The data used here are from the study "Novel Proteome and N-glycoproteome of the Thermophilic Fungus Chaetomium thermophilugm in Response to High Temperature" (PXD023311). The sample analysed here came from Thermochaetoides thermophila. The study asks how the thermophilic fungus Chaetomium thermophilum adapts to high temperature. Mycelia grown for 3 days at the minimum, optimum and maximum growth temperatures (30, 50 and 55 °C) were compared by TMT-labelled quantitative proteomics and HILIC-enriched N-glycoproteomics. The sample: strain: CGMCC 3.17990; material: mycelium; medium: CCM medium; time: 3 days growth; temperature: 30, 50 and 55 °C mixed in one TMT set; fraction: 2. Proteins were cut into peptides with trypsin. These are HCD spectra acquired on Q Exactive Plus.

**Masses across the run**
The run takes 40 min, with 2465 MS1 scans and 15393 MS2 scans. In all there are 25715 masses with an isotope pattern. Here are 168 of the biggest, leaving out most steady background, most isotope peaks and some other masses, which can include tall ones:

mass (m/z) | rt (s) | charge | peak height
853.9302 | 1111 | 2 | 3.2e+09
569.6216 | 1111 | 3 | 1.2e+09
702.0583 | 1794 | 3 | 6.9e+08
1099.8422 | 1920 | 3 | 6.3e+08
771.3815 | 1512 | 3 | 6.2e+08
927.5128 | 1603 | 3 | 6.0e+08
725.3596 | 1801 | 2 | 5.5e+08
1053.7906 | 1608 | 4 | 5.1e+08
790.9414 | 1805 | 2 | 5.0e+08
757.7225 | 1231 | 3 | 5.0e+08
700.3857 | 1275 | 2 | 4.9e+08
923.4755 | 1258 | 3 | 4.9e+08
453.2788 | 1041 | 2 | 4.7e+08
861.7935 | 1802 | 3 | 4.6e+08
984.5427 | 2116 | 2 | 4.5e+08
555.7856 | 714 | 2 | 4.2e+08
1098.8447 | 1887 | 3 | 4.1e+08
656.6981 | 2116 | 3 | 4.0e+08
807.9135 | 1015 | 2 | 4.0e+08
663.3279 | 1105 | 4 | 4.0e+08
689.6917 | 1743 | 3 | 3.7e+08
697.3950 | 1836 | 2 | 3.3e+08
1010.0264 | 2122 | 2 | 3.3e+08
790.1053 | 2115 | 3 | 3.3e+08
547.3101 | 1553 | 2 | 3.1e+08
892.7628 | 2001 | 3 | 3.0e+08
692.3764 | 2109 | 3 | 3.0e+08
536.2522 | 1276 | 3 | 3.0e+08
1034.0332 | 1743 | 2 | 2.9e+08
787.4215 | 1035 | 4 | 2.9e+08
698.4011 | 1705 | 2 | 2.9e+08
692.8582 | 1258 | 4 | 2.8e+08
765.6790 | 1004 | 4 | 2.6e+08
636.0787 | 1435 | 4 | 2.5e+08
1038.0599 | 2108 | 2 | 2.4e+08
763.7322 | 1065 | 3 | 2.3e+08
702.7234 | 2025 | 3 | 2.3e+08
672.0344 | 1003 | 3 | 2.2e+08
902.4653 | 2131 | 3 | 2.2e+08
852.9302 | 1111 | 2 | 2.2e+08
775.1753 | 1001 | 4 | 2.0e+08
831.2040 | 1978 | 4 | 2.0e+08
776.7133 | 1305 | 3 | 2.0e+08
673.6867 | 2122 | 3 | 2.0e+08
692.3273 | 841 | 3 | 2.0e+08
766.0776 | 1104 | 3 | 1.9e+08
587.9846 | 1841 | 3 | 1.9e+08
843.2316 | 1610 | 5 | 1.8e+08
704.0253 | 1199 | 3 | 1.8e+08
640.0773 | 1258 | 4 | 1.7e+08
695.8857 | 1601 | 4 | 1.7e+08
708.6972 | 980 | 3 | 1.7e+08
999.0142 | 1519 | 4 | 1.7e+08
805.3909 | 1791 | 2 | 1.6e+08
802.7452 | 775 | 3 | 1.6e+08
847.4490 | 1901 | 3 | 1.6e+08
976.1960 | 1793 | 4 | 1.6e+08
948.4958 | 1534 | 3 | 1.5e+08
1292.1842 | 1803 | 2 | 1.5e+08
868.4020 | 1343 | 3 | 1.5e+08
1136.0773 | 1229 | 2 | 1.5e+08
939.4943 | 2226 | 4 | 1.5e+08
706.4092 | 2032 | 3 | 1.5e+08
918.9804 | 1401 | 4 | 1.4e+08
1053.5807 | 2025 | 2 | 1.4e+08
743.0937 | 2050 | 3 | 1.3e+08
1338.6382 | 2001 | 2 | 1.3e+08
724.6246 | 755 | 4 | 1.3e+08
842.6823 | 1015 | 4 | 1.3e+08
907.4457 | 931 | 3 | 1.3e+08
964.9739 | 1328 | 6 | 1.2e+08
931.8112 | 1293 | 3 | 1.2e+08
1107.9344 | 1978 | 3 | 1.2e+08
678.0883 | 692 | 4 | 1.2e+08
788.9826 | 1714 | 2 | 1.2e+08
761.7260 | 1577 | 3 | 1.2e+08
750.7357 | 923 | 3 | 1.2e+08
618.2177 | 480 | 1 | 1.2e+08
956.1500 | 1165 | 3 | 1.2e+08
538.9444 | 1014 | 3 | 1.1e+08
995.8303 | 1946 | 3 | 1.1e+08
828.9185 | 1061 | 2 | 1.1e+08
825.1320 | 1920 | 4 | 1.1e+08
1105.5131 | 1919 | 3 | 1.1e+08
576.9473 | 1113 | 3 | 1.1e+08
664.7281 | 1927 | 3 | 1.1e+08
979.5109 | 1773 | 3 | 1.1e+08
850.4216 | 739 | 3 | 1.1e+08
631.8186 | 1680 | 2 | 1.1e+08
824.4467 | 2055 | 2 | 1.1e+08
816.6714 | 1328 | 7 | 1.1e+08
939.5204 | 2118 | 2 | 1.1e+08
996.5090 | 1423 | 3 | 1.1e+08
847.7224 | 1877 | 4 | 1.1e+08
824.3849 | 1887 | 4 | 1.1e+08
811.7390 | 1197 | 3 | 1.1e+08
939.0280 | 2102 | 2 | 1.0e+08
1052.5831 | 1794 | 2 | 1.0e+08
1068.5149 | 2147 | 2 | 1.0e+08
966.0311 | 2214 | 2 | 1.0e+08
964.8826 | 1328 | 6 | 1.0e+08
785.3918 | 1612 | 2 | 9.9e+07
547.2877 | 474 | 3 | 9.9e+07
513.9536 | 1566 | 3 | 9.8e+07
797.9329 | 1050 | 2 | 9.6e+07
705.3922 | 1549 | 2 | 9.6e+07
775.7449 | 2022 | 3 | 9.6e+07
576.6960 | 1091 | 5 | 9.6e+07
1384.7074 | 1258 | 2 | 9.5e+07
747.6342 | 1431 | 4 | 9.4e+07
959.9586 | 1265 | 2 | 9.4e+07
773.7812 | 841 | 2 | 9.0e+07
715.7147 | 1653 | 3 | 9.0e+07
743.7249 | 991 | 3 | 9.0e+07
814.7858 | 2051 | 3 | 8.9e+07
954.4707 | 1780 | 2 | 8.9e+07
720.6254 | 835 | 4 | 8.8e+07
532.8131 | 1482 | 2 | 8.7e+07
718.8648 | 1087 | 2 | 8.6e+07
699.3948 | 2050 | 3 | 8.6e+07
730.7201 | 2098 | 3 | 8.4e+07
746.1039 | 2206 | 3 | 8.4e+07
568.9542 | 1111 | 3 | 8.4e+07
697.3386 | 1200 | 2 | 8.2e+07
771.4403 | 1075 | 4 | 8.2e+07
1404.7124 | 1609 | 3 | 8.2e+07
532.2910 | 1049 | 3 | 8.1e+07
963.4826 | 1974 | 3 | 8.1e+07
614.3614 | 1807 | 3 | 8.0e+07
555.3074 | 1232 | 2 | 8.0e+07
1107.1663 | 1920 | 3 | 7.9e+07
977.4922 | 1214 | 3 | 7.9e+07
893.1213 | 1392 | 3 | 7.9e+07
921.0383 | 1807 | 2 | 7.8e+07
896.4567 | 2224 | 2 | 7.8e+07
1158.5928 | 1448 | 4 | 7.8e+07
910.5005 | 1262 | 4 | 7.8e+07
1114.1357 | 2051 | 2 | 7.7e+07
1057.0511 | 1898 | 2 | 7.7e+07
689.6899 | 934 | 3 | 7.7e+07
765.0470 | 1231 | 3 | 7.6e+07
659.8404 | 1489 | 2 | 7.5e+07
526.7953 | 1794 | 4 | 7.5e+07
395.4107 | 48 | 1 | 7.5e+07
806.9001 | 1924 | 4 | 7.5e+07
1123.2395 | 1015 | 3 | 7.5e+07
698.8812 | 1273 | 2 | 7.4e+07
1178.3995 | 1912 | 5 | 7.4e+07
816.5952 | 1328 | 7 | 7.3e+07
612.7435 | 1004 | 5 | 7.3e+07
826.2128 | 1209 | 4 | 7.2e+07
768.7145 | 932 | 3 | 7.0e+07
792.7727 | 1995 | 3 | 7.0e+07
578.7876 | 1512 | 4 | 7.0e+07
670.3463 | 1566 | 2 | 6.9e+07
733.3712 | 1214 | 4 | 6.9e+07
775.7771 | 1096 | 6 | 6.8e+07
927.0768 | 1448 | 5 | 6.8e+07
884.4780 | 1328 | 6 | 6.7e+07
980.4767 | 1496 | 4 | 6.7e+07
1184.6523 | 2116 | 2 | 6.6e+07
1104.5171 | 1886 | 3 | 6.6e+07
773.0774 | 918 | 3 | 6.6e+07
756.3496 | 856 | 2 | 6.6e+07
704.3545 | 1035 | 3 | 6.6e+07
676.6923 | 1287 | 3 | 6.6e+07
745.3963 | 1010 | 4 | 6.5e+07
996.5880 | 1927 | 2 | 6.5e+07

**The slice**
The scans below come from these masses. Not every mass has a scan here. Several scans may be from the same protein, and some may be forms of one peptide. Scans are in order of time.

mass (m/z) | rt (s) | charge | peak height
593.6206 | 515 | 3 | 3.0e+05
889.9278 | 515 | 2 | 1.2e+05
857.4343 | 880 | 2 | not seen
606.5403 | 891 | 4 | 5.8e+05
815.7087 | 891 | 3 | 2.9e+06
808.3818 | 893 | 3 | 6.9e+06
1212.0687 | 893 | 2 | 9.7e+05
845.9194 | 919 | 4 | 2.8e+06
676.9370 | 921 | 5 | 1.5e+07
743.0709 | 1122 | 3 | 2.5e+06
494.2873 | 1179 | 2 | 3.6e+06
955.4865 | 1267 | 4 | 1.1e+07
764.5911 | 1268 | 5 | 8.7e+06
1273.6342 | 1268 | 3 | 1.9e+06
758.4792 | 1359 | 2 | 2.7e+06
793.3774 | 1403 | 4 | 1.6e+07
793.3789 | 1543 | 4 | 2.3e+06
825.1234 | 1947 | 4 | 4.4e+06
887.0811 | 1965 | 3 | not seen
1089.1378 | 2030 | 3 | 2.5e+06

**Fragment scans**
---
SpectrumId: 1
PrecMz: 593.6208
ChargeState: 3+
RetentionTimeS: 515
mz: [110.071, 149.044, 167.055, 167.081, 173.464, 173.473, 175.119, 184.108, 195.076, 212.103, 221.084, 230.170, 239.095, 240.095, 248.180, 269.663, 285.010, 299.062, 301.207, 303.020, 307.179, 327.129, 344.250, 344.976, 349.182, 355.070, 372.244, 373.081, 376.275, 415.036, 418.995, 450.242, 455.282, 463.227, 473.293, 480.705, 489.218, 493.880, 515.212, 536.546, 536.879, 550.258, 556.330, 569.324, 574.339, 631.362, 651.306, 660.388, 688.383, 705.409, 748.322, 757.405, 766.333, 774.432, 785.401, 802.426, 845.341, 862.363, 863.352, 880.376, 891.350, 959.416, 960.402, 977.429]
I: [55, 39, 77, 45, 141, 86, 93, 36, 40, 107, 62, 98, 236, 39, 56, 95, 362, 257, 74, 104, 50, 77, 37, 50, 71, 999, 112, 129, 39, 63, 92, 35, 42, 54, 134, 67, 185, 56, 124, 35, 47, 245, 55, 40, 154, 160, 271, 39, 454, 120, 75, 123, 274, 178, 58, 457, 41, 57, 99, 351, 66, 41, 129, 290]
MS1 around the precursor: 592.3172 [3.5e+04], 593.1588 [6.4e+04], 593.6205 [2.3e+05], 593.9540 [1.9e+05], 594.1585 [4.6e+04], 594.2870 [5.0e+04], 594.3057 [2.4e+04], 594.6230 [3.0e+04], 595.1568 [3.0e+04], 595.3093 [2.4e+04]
Rank 1: [TMT6plex]-AATTGGNPNDTSNSSR [secure, 99%]
From: 3-hydroxybutyryl-CoA dehydrogenase-like protein (CTHT_0029120, G0S824, Chaetomium thermophilum)
Peak labels: 802.426 is b7 | 688.383 is b6 | 880.376 is y8 | 977.429 is y9 | 766.333 is y7 | 651.306 is y6 | 550.258 is y5 | 489.218 is y9++ | 774.432 is a7 | 631.362 is b5 | 574.339 is b4 | 473.293 is b3 | 960.402 is y9-NH3 | 515.212 is internal-PNDTS | 372.244 is b2 | 212.103 is internal-NP | 863.352 is y8-NH3 | 230.170 is whole tag | 175.119 is y1 | 327.129 is internal-PND | 748.322 is y7-H2O | 301.207 is b1 | 349.182 is y3 | 480.705 is y9-NH3++ | 785.401 is b7-NH3 | 862.363 is y8-H2O | 556.330 is b4-H2O | 463.227 is y4 | 455.282 is b3-H2O | 959.416 is y9-H2O | 660.388 is a6 | 344.250 is a2 | 184.108 is internal-NP-CO

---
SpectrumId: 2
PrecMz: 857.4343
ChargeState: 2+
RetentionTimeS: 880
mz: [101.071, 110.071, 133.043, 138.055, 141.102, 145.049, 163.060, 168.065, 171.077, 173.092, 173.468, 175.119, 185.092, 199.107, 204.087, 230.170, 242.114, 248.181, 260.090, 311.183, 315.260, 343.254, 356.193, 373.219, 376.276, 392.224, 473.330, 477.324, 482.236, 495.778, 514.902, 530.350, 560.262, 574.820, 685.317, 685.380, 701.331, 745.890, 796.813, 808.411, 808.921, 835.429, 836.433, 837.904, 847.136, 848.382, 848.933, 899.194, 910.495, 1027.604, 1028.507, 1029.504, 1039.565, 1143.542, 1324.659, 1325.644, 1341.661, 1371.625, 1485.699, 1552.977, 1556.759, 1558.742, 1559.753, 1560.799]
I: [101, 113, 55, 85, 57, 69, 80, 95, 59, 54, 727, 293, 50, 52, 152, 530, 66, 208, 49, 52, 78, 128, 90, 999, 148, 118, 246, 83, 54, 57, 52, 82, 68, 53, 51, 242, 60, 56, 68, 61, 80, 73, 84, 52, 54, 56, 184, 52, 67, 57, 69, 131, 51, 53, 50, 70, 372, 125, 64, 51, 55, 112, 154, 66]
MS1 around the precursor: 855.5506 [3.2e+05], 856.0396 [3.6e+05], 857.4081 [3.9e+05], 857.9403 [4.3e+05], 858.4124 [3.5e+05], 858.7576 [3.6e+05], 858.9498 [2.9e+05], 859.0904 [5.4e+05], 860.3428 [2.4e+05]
Rank 1: [TMT6plex]-LGGNNPQQTSDPTR [probable, 90%]
From: DNA binding domain with preference for A/T rich regions-like protein (CTHT_0059360, G0SEQ8, Chaetomium thermophilum)
Peak labels: 373.219 is y3 | 230.170 is whole tag | 1341.661 is b11 | 175.119 is y1 | 685.380 is b5 | 848.933 is prec-NH3++ | 1029.504 is y9 | 343.254 is b1 | 1371.625 is y13 | 101.071 is Imm-Q | 356.193 is y3-NH3 | 315.260 is a1 | 910.495 is b7 | 1143.542 is y10

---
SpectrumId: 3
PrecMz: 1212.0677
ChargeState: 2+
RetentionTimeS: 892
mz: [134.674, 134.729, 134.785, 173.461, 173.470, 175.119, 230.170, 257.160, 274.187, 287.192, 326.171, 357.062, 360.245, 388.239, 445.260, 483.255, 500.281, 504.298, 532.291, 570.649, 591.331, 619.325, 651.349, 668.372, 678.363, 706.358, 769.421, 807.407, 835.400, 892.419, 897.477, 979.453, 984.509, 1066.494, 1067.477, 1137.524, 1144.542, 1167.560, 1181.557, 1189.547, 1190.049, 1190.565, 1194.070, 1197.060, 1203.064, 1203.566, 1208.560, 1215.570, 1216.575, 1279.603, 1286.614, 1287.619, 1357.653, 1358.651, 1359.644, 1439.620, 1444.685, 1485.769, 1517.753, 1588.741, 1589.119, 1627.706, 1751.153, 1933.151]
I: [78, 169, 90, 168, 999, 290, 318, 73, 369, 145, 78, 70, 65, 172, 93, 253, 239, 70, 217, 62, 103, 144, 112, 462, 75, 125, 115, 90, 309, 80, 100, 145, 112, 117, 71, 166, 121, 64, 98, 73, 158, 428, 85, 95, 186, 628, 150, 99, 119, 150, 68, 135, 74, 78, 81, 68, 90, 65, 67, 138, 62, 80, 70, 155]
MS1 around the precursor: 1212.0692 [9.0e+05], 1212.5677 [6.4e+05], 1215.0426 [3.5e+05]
Rank 1: [TMT6plex]-GTGSSSEGSSAAAC[Carbamidomethyl]SGATPAPEVR [secure, 99%]
From: Zinc finger domain-containing protein (CTHT_0067770, G0SGW1, Chaetomium thermophilum)
Peak labels: 1203.566 is prec-NH3++ | 668.372 is y6 | 274.187 is y2 | 230.170 is whole tag | 835.400 is b7 | 175.119 is y1 | 483.255 is y4-NH3 | 500.281 is y4 | 532.291 is b4 | 1203.064 is prec-H2O++ | 388.239 is b2 | 1137.524 is b11 | 1208.560 is b12 | 1279.603 is b13 | 979.453 is b9 | 287.192 is b1 | 619.325 is b5 | 1588.741 is y17 | 706.358 is b6 | 1144.542 is y11 | 1216.575 is y12 M+1 | 1066.494 is b10 | 769.421 is y7 | 651.349 is y6-NH3 | 984.509 is y10 | 591.331 is a5 | 897.477 is y9 | 1215.570 is y12 | 445.260 is b3 | 807.407 is a7 | 1444.685 is y15 | 1359.644 is y14 M+2 | 892.419 is b8 | 326.171 is internal-PEV | 1358.651 is y14 M+1 | 678.363 is a6 | 1357.653 is y14 | 257.160 is y2-NH3 | 504.298 is a4 | 1439.620 is b14 | 1286.614 is y13 | 360.245 is a2

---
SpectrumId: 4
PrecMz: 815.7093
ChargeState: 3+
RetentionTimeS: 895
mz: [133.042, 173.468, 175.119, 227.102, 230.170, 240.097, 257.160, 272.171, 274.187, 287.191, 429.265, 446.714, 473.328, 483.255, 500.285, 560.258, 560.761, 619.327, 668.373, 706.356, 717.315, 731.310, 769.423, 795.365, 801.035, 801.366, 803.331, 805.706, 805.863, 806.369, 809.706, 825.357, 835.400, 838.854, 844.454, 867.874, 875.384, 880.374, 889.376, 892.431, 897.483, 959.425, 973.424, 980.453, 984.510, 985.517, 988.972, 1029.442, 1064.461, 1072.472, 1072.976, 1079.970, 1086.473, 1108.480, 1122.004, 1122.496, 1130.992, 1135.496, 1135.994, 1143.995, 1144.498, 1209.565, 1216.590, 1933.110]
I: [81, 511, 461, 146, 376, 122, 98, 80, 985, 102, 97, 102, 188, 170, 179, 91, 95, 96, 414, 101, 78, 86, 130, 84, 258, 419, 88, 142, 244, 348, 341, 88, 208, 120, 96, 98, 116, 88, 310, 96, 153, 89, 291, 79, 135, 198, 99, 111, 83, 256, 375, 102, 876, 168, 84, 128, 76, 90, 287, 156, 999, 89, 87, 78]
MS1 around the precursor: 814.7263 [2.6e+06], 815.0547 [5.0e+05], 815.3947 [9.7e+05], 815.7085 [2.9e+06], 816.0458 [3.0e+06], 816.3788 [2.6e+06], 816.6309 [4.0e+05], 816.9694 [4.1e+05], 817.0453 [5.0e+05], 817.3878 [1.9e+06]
Rank 1: unknown

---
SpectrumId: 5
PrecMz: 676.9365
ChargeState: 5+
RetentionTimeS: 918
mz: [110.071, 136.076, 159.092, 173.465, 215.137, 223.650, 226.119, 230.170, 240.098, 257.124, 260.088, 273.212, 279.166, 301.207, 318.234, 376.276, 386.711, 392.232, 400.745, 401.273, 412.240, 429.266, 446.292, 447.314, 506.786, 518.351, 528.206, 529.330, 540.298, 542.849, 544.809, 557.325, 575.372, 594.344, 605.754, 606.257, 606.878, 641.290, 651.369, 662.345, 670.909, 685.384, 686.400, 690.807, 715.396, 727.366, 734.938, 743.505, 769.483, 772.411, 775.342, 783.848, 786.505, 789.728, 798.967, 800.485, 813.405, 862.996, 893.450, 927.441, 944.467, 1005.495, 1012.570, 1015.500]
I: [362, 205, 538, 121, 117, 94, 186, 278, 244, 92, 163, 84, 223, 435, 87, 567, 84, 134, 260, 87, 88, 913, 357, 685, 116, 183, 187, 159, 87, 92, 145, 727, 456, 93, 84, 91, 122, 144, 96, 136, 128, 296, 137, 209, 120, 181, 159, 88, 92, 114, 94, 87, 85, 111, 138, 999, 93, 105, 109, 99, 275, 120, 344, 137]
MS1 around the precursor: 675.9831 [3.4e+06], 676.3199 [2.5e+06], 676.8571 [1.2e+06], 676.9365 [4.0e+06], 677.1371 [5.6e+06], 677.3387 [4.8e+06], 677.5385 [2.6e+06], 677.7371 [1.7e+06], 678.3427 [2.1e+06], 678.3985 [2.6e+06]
Rank 1: [TMT6plex]-AQQQSGDAWGISHDQHQQHPDPQQAK[TMT6plex] [secure, 99%]
From: Uncharacterized protein (CTHT_0040850, G0SA34, Chaetomium thermophilum)
Peak labels: 800.485 is y5 | 429.266 is b2 | 557.325 is b3 | 447.314 is y2 | 376.276 is y1 | 159.092 is Imm-W | 575.372 is y3 | 301.207 is b1 | 110.071 is Imm-H | 1012.570 is y7 | 685.384 is b4 | 230.170 is whole tag | 944.467 is b7 | 400.745 is y5++ | 226.119 is internal-PQ | 727.366 is y17+++ | 260.088 is internal-SGD | 529.330 is a3 | 686.400 is y4-NH3 | 1015.500 is b8 | 392.232 is y5-NH3++ | 1005.495 is y15++ | 506.786 is y7++ | 772.411 is b5 | 893.450 is y13++ | 927.441 is b7-NH3 | 257.124 is internal-QQ | 412.240 is b2-NH3 | 540.298 is b3-NH3 | 401.273 is a2 | 273.212 is a1

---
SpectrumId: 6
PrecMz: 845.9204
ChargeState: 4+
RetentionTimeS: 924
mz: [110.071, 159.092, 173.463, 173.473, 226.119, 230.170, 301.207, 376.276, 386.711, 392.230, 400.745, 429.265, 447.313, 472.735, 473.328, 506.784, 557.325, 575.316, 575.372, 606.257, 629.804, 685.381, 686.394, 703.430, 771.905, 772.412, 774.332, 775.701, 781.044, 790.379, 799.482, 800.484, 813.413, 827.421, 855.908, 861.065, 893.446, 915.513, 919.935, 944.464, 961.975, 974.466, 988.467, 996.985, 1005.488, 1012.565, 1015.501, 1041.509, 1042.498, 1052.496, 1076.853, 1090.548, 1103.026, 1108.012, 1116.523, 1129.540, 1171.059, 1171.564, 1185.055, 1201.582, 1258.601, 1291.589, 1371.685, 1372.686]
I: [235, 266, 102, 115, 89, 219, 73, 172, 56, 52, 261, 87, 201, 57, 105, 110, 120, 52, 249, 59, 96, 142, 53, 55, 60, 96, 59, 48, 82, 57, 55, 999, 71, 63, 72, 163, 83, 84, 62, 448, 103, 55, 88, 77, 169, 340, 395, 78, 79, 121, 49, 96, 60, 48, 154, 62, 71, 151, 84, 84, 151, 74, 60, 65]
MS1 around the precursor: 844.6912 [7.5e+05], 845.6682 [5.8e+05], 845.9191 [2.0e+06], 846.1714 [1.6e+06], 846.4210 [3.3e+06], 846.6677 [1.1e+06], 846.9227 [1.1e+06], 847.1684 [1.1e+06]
Same neutral mass as scan 5, at another charge and at about the same time. Shared peaks include that scan's y2, y3, y5, y5++, y7, y7++, y13++ and y15++.
Rank 1: [TMT6plex]-AQQQSGDAWGISHDQHQQHPDPQQAK[TMT6plex] [secure, 99%]
From: Uncharacterized protein (CTHT_0040850, G0SA34, Chaetomium thermophilum)
Peak labels: 800.484 is y5 | 944.464 is b7 | 1015.501 is b8 | 1012.565 is y7 | 159.092 is Imm-W | 400.745 is y5++ | 575.372 is y3 | 110.071 is Imm-H | 230.170 is whole tag | 447.313 is y2 | 376.276 is y1 | 1005.488 is y15++ | 861.065 is b21+++ | 1116.523 is b18++ | 1258.601 is b10 | 685.381 is b4 | 1052.496 is b17++ | 557.325 is b3 | 506.784 is y7++ | 961.975 is y14++ | 772.412 is b5 | 1090.548 is y17++ | 226.119 is internal-PQ | 988.467 is b16++ | 429.265 is b2 | 1185.055 is b19++ | 915.513 is y6 | 1201.582 is b9 | 893.446 is y13++ | 996.985 is y15-NH3++ | 301.207 is b1 | 855.908 is b14++ | 1372.686 is b11 M+1 | 827.421 is y12-NH3++ | 919.935 is b15++ | 771.905 is y11++ | 1371.685 is b11 | 703.430 is y4 | 392.230 is y5-NH3++ | 575.316 is y8++ | 1108.012 is b18-NH3++

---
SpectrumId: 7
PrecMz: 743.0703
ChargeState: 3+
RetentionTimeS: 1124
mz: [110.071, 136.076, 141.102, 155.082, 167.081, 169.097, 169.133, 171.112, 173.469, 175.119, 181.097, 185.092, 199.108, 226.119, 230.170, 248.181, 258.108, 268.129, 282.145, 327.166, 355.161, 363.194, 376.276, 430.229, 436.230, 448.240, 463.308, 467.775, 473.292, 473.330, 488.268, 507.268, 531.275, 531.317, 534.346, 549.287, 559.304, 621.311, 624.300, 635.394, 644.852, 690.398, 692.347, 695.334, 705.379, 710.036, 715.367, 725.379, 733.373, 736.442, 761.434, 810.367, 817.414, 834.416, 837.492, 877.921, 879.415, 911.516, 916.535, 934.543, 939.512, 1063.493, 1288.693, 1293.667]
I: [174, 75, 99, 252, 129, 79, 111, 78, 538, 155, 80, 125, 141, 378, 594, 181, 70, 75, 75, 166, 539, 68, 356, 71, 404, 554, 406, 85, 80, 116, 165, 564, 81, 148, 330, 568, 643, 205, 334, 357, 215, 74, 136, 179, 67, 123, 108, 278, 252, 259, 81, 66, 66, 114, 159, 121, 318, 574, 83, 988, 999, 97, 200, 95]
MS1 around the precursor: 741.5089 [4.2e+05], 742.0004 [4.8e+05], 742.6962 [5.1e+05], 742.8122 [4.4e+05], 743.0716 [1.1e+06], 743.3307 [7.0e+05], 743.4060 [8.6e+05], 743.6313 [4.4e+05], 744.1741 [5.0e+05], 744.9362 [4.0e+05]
Rank 1: [TMT6plex]-GSNAPSPVPGAEPTTTASK[TMT6plex] [secure, 99%]
From: Autophagy-related protein 29 (CTHT_0012420, G0S157, Chaetomium thermophilum)
Peak labels: 939.512 is b8 | 934.543 is y7 | 559.304 is b4 | 230.170 is whole tag | 911.516 is a8 | 355.161 is internal-PGAE | 463.308 is y2 | 226.119 is internal-PGA | 635.394 is y4 | 376.276 is y1 | 534.346 is y3 | 725.379 is b6-H2O | 736.442 is y5 | 644.852 is y11++ | 1288.693 is y11 | 488.268 is b3 | 837.492 is y6 | 1293.667 is b12 | 467.775 is y7++ | 916.535 is y7-H2O | 282.145 is internal-PSP | 258.108 is internal-GAE

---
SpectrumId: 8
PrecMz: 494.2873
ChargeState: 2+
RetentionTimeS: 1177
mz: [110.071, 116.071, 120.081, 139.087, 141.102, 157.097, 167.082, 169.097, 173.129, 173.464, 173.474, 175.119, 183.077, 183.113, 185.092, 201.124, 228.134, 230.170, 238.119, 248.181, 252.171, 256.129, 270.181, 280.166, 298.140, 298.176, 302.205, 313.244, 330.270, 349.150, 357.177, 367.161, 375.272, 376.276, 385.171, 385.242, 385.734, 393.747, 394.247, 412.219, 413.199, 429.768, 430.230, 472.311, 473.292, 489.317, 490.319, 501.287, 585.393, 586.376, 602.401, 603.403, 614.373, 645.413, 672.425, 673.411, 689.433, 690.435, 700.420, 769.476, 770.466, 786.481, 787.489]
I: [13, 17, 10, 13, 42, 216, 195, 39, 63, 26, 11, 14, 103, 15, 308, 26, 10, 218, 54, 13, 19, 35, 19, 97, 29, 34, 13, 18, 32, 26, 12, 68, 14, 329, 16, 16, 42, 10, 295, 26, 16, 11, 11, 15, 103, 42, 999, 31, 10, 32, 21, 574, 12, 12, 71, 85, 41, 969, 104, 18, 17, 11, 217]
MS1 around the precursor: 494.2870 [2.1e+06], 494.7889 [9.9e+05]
Rank 1: [Acetyl]-SAPSLNK[TMT6plex] [secure, 99%]
From: 40S ribosomal protein S7 (CTHT_0021240, G0S8C4, Chaetomium thermophilum)
Peak labels: 490.319 is y2 | 690.435 is y4 | 603.403 is y3 | 376.276 is y1 | 185.092 is internal-PS | 394.247 is y5++ | 230.170 is whole tag | 787.489 is y5 | 157.097 is internal-PS-CO | 167.082 is internal-PS-H2O | 473.292 is y2-NH3 | 183.077 is b2-H2O | 280.166 is internal-PSL-H2O | 673.411 is y4-NH3 | 672.425 is y4-H2O | 367.161 is b4-H2O | 173.129 is internal-SL-CO | 238.119 is internal-APS-H2O | 141.102 is internal-AP-CO | 385.734 is y5-NH3++ | 169.097 is internal-AP | 256.129 is internal-APS | 298.176 is internal-PSL | 586.376 is y3-NH3 | 298.140 is b3 | 201.124 is internal-SL | 412.219 is internal-PSLN | 769.476 is y5-H2O | 770.466 is y5-NH3 | 385.242 is y5-H2O++ | 385.171 is b4 | 183.113 is internal-SL-H2O | 472.311 is y2-H2O | 357.177 is a4 | 429.768 is y6++ | 585.393 is y3-H2O | 228.134 is internal-LN

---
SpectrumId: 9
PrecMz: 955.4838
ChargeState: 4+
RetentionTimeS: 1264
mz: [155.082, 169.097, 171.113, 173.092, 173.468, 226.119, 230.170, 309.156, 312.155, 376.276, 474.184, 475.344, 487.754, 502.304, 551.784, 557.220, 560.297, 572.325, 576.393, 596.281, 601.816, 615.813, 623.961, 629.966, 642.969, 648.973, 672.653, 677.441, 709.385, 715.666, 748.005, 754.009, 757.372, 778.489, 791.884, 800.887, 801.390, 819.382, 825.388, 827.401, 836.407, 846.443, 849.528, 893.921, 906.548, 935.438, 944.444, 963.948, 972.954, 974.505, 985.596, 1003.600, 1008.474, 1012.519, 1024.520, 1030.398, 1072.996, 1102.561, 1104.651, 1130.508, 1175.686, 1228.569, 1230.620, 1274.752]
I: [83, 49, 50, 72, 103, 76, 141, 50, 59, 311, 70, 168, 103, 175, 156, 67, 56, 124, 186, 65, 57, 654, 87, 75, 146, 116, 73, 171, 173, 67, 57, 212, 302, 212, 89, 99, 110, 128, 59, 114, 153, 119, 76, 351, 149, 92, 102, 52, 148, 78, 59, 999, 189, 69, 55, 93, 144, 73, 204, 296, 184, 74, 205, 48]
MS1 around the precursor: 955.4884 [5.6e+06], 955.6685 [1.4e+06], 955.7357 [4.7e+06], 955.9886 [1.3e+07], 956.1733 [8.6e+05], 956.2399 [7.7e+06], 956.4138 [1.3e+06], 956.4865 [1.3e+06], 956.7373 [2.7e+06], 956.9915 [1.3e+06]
Rank 1: [TMT6plex]-AAAEHHQQQPGESADTGAEDLTAVATPGATTTVK[TMT6plex] [secure, 99%]
From: Uncharacterized protein (CTHT_0042340, G0SAH8, Chaetomium thermophilum)
Peak labels: 1003.600 is y8 | 615.813 is b9++ | 893.921 is b15++ | 376.276 is y1 | 757.372 is b12++ | 1130.508 is b20++ | 778.489 is y5 | 754.009 is b20+++ | 1230.620 is b9 | 1104.651 is y9 | 1008.474 is b18++ | 576.393 is y3 | 1175.686 is y10 | 502.304 is y8++ | 709.385 is b5 | 677.441 is y4 | 475.344 is y2 | 551.784 is b8++ | 836.407 is b14++ | 906.548 is y7 | 972.954 is b17++ | 1072.996 is b19++ | 230.170 is whole tag | 572.325 is b4 | 846.443 is b6 | 648.973 is b17+++ | 827.401 is b14-H2O++ | 801.390 is b13++ M+1 | 487.754 is b7++ | 944.444 is b16++ | 800.887 is b13++ | 935.438 is b16-H2O++ | 791.884 is b13-H2O++ | 155.082 is internal-PG | 974.505 is b7 | 849.528 is y6 | 226.119 is internal-QP | 629.966 is b16+++ | 1228.569 is b22-H2O++ | 672.653 is b18+++ | 1102.561 is b8 | 173.092 is internal-TA | 557.220 is internal-PGESAD | 715.666 is b19+++ | 596.281 is b15+++ | 985.596 is y8-H2O | 825.388 is b22+++ | 963.948 is b17-H2O++ | 171.113 is internal-AV | 1274.752 is y11

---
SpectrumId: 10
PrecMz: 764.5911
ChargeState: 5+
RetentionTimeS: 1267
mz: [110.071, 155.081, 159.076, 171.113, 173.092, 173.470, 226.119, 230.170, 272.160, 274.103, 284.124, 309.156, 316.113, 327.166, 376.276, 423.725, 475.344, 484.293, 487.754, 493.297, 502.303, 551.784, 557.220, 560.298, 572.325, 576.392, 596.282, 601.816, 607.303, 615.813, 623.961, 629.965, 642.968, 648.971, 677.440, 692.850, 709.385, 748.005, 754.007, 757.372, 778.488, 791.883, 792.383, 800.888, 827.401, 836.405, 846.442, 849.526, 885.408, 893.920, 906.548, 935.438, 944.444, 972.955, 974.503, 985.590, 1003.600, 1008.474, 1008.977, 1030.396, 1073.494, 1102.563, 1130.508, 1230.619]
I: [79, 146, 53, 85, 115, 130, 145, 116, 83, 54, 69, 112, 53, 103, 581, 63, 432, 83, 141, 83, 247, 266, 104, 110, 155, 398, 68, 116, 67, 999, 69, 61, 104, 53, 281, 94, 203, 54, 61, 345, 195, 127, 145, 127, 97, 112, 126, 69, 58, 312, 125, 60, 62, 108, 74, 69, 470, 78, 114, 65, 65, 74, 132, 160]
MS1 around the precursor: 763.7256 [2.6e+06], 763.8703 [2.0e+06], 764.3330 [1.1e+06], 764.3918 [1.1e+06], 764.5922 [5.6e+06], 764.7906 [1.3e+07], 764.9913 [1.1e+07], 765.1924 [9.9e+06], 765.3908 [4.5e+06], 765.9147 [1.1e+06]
The same neutral mass as scan 9, at another charge and at about the same time. The peaks in common include scan 9's y2, y3, y4, y5, y6, y7, y8 and y8++.
Rank 1: [TMT6plex]-AAAEHHQQQPGESADTGAEDLTAVATPGATTTVK[TMT6plex] [secure, 99%]
From: Uncharacterized protein (CTHT_0042340, G0SAH8, Chaetomium thermophilum)
Peak labels: 615.813 is b9++ | 376.276 is y1 | 1003.600 is y8 | 475.344 is y2 | 576.392 is y3 | 757.372 is b12++ | 893.920 is b15++ | 677.440 is y4 | 551.784 is b8++ | 502.303 is y8++ | 709.385 is b5 | 778.488 is y5 | 1230.619 is b9 | 572.325 is b4 | 155.081 is internal-PG | 226.119 is internal-QP | 792.383 is b13-H2O++ M+1 | 487.754 is b7++ | 1130.508 is b20++ | 791.883 is b13-H2O++ | 800.888 is b13++ | 846.442 is b6 | 906.548 is y7 | 230.170 is whole tag | 173.092 is internal-TA | 1008.977 is b18++ M+1 | 836.405 is b14++ | 972.955 is b17++ | 557.220 is internal-PGESAD | 327.166 is internal-ATPG | 827.401 is b14-H2O++ | 692.850 is b11++ | 171.113 is internal-AV | 493.297 is y8-H2O++ | 272.160 is internal-TAV | 110.071 is Imm-H | 1008.474 is b18++ | 1102.563 is b8 | 974.503 is b7 | 284.124 is internal-PGE | 849.526 is y6 | 985.590 is y8-H2O | 596.282 is b15+++ | 607.303 is b9-NH3++ | 423.725 is b6++ | 944.444 is b16++ | 754.007 is b20+++ | 629.965 is b16+++ | 935.438 is b16-H2O++ | 885.408 is b15-NH3++ | 274.103 is internal-GES | 316.113 is internal-AED | 159.076 is internal-SA | 648.971 is b17+++

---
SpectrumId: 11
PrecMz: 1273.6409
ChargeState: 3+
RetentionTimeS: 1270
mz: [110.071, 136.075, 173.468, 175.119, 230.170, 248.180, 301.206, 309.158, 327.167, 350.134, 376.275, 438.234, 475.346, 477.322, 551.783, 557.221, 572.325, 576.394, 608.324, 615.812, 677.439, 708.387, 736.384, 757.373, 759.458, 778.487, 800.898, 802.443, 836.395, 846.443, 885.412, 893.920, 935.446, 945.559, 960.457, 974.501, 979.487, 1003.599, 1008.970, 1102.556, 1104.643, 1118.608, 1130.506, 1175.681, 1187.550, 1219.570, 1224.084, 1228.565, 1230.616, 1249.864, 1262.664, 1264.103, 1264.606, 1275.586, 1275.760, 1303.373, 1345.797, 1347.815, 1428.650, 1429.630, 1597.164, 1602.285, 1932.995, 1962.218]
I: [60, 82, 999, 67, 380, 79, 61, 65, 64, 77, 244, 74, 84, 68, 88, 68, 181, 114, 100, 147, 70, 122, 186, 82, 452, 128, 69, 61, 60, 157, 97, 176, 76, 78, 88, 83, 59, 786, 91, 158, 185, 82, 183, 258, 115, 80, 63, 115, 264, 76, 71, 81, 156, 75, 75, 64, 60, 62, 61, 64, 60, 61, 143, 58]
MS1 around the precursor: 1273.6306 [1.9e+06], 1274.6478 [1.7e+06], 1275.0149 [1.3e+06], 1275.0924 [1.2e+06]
The same neutral mass as scan 9, at another charge and at about the same time. Recurring here: scan 9's y1, y2, y3, y4, y5, y8, y9 and y10.
Rank 1: [TMT6plex]-AAAEHHQQQPGESADTGAEDLTAVATPGATTTVK[TMT6plex] [secure, 99%]
From: Uncharacterized protein (CTHT_0042340, G0SAH8, Chaetomium thermophilum)
Peak labels: 1003.599 is y8 | 230.170 is whole tag | 1230.616 is b9 | 1175.681 is y10 | 376.275 is y1 | 1104.643 is y9 | 1130.506 is b20++ | 572.325 is b4 | 893.920 is b15++ | 1102.556 is b8 | 846.443 is b6 | 615.812 is b9++ | 778.487 is y5 | 1228.565 is b22-H2O++ | 576.394 is y3 | 885.412 is b15-NH3++ | 551.783 is b8++ | 475.346 is y2 | 974.501 is b7 | 757.373 is b12++ | 935.446 is b16-H2O++ | 677.439 is y4 | 557.221 is internal-PGESAD | 327.167 is internal-ATPG | 301.206 is b1 | 1345.797 is y12 | 110.071 is Imm-H

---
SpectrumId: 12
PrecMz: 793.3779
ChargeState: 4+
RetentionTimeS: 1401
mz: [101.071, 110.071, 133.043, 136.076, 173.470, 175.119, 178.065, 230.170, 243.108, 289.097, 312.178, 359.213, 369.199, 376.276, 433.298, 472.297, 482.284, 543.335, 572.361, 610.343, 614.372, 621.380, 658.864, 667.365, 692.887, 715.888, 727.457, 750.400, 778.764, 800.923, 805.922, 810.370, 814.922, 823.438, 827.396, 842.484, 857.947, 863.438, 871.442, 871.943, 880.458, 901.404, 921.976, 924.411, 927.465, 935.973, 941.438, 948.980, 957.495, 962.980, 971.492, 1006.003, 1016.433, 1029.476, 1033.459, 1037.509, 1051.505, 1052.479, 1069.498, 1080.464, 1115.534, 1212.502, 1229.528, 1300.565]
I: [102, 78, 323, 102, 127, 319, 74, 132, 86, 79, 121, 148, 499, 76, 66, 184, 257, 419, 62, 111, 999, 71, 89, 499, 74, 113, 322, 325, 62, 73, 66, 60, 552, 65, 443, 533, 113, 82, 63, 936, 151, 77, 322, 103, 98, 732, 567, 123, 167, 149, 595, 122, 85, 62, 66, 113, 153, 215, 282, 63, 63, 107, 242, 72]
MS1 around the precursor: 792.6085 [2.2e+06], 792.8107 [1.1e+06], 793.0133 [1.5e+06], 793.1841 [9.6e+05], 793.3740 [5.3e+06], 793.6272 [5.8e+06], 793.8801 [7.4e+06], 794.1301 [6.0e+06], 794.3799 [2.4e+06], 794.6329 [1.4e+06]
Rank 1: [TMT6plex]-ELAALN[Deamidated]GTLRDDENQAC[Carbamidomethyl]QNC[Carbamidomethyl]GQIGHR [secure, 98%]
From: Branchpoint-bridging protein (CTHT_0068240, G0SH06, Chaetomium thermophilum)
Peak labels: 614.372 is b4 | 871.943 is b14++ | 935.973 is b15++ | 971.492 is b16++ | 941.438 is y8 | 814.922 is b13++ | 842.484 is b6 | 667.365 is y6 | 369.199 is y3 | 827.396 is y7 | 543.335 is b3 | 750.400 is b12++ | 133.043 is Imm-C(cam) | 727.457 is b5 | 175.119 is y1 | 1069.498 is y9 | 482.284 is y4 | 1229.528 is y10 | 1052.479 is y9-NH3 | 472.297 is b2 | 1051.505 is b17++ | 962.980 is b16-NH3++ | 359.213 is b1 | 230.170 is whole tag | 312.178 is y2 | 610.343 is y5 | 1212.502 is y10-NH3 | 924.411 is y8-NH3 | 101.071 is Imm-Q | 927.465 is b15-NH3++ | 243.108 is internal-NQ | 863.438 is b14-NH3++ | 289.097 is internal-C[Carbamidomethyl]Q | 110.071 is Imm-H | 692.887 is b11++ | 1300.565 is y11 | 805.922 is b13-H2O++ | 1115.534 is b18++ | 810.370 is y7-NH3

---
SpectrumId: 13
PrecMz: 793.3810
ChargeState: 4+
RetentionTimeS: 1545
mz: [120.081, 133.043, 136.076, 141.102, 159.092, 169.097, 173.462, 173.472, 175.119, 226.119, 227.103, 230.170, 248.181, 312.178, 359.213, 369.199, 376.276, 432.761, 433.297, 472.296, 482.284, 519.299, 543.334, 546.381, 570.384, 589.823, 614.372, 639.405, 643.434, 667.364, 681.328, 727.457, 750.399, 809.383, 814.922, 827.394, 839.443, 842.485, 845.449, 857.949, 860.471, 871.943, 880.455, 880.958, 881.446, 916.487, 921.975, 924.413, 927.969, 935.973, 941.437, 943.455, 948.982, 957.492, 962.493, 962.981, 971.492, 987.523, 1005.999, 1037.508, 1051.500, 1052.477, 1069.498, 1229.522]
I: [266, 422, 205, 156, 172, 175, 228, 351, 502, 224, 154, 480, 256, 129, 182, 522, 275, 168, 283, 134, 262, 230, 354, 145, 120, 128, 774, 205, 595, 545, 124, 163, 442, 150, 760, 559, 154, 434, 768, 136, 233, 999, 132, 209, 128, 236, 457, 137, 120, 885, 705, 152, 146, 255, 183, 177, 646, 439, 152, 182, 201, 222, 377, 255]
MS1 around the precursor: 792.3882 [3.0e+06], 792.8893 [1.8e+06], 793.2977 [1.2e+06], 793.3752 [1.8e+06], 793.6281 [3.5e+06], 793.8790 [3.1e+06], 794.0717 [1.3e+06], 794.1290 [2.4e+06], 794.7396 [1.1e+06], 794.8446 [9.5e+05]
The same precursor as scan 12, but 2 min later. Recurring here: scan 12's y2, y3, y4, y6, y7, y8, y9 and y10.
Rank 1: [TMT6plex]-ELAALN[Deamidated]GTLRDDENQAC[Carbamidomethyl]QNC[Carbamidomethyl]GQIGHR [secure, 98%]
From: Branchpoint-bridging protein (CTHT_0068240, G0SH06, Chaetomium thermophilum)
Peak labels: 871.943 is b14++ | 935.973 is b15++ | 614.372 is b4 | 814.922 is b13++ | 941.437 is y8 | 971.492 is b16++ | 827.394 is y7 | 667.364 is y6 | 369.199 is y3 | 175.119 is y1 | 230.170 is whole tag | 750.399 is b12++ | 842.485 is b6 | 133.043 is Imm-C(cam) | 1069.498 is y9 | 543.334 is b3 | 482.284 is y4 | 1229.522 is y10 | 1052.477 is y9-NH3 | 1051.500 is b17++ | 962.493 is b16-H2O++ | 359.213 is b1 | 962.981 is b16-NH3++ | 727.457 is b5 | 924.413 is y8-NH3 | 472.296 is b2 | 312.178 is y2

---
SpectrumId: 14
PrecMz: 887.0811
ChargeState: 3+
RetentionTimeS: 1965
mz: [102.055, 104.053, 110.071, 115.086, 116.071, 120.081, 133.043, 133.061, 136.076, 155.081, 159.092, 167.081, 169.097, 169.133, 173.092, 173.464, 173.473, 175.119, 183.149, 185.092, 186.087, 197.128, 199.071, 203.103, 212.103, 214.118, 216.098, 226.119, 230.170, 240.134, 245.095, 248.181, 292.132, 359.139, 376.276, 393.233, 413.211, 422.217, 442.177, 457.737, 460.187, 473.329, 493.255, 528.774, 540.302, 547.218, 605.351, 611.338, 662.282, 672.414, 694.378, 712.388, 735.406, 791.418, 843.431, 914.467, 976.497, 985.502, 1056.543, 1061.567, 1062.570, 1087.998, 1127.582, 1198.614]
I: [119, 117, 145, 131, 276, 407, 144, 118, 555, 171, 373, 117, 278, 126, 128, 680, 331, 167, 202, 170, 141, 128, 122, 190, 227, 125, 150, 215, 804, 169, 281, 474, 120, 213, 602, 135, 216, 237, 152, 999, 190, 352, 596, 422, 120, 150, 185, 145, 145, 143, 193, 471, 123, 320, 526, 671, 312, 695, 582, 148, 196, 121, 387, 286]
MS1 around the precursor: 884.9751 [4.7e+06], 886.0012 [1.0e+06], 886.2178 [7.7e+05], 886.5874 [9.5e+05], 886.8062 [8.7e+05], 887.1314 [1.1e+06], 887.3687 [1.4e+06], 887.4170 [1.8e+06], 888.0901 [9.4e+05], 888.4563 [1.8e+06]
Rank 1: [TMT6plex]-YFATMAAAAATGQNVGGGEPM[Oxidation]NTSP [secure, 99%]
From: Phosphatase PP2A regulatory subunit A/Splicing factor 3B subunit 1-like HEAT repeat domain-containing protein (CTHT_0026380, G0S6I9, Chaetomium thermophilum)
Peak labels: 230.170 is whole tag | 985.502 is b7 | 914.467 is b6 | 1056.543 is b8 | 136.076 is Imm-Y | 843.431 is b5 | 712.388 is b4 | 120.081 is Imm-F | 1127.582 is b9 | 1198.614 is b10 | 116.071 is y1 | 359.139 is internal-PM[Oxidation]N | 694.378 is b4-H2O | 203.103 is y2 | 460.187 is internal-PM[Oxidation]NT | 185.092 is y2-H2O | 547.218 is y5-H2O | 611.338 is b3 | 662.282 is y6 | 393.233 is b1 | 214.118 is internal-AAA | 540.302 is b2 | 102.055 is Imm-E | 104.053 is Imm-M

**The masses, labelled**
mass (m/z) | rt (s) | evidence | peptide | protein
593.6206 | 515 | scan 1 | [TMT6plex]-AATTGGNPNDTSNSSR | 3-hydroxybutyryl-CoA dehydrogenase-like protein (G0S824)
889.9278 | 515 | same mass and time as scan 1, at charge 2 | [TMT6plex]-AATTGGNPNDTSNSSR | 3-hydroxybutyryl-CoA dehydrogenase-like protein (G0S824)
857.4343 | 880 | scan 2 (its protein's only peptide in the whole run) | [TMT6plex]-LGGNNPQQTSDPTR | DNA binding domain with preference for A/T rich regions-like protein (G0SEQ8) (rests on one peptide)
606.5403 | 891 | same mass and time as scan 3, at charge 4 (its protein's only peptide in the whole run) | [TMT6plex]-GTGSSSEGSSAAAC[Carbamidomethyl]SGATPAPEVR | Zinc finger domain-containing protein (G0SGW1) (rests on one peptide)
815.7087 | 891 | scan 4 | no label | -
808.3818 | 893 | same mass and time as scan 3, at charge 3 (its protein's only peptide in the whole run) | [TMT6plex]-GTGSSSEGSSAAAC[Carbamidomethyl]SGATPAPEVR | Zinc finger domain-containing protein (G0SGW1) (rests on one peptide)
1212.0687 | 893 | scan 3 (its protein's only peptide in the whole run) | [TMT6plex]-GTGSSSEGSSAAAC[Carbamidomethyl]SGATPAPEVR | Zinc finger domain-containing protein (G0SGW1) (rests on one peptide)
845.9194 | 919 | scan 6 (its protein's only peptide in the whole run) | [TMT6plex]-AQQQSGDAWGISHDQHQQHPDPQQAK[TMT6plex] | Uncharacterized protein (G0SA34) (rests on one peptide)
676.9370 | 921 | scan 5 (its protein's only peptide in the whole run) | [TMT6plex]-AQQQSGDAWGISHDQHQQHPDPQQAK[TMT6plex] | Uncharacterized protein (G0SA34) (rests on one peptide)
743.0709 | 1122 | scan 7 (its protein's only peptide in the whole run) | [TMT6plex]-GSNAPSPVPGAEPTTTASK[TMT6plex] | Autophagy-related protein 29 (G0S157) (rests on one peptide)
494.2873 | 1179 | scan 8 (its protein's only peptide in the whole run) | [Acetyl]-SAPSLNK[TMT6plex] | 40S ribosomal protein S7 (G0S8C4) (rests on one peptide)
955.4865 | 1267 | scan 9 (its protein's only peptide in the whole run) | [TMT6plex]-AAAEHHQQQPGESADTGAEDLTAVATPGATTTVK[TMT6plex] | Uncharacterized protein (G0SAH8) (rests on one peptide)
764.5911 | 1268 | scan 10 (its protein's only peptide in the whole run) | [TMT6plex]-AAAEHHQQQPGESADTGAEDLTAVATPGATTTVK[TMT6plex] | Uncharacterized protein (G0SAH8) (rests on one peptide)
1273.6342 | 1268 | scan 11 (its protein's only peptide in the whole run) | [TMT6plex]-AAAEHHQQQPGESADTGAEDLTAVATPGATTTVK[TMT6plex] | Uncharacterized protein (G0SAH8) (rests on one peptide)
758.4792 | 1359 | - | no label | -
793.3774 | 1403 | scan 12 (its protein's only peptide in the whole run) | [TMT6plex]-ELAALN[Deamidated]GTLRDDENQAC[Carbamidomethyl]QNC[Carbamidomethyl]GQIGHR | Branchpoint-bridging protein (G0SH06) (rests on one peptide)
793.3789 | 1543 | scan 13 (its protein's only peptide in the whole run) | [TMT6plex]-ELAALN[Deamidated]GTLRDDENQAC[Carbamidomethyl]QNC[Carbamidomethyl]GQIGHR | Branchpoint-bridging protein (G0SH06) (rests on one peptide)
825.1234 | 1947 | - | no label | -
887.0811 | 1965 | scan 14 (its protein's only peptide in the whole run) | [TMT6plex]-YFATMAAAAATGQNVGGGEPM[Oxidation]NTSP | Phosphatase PP2A regulatory subunit A/Splicing factor 3B subunit 1-like HEAT repeat domain-containing protein (G0S6I9) (rests on one peptide)
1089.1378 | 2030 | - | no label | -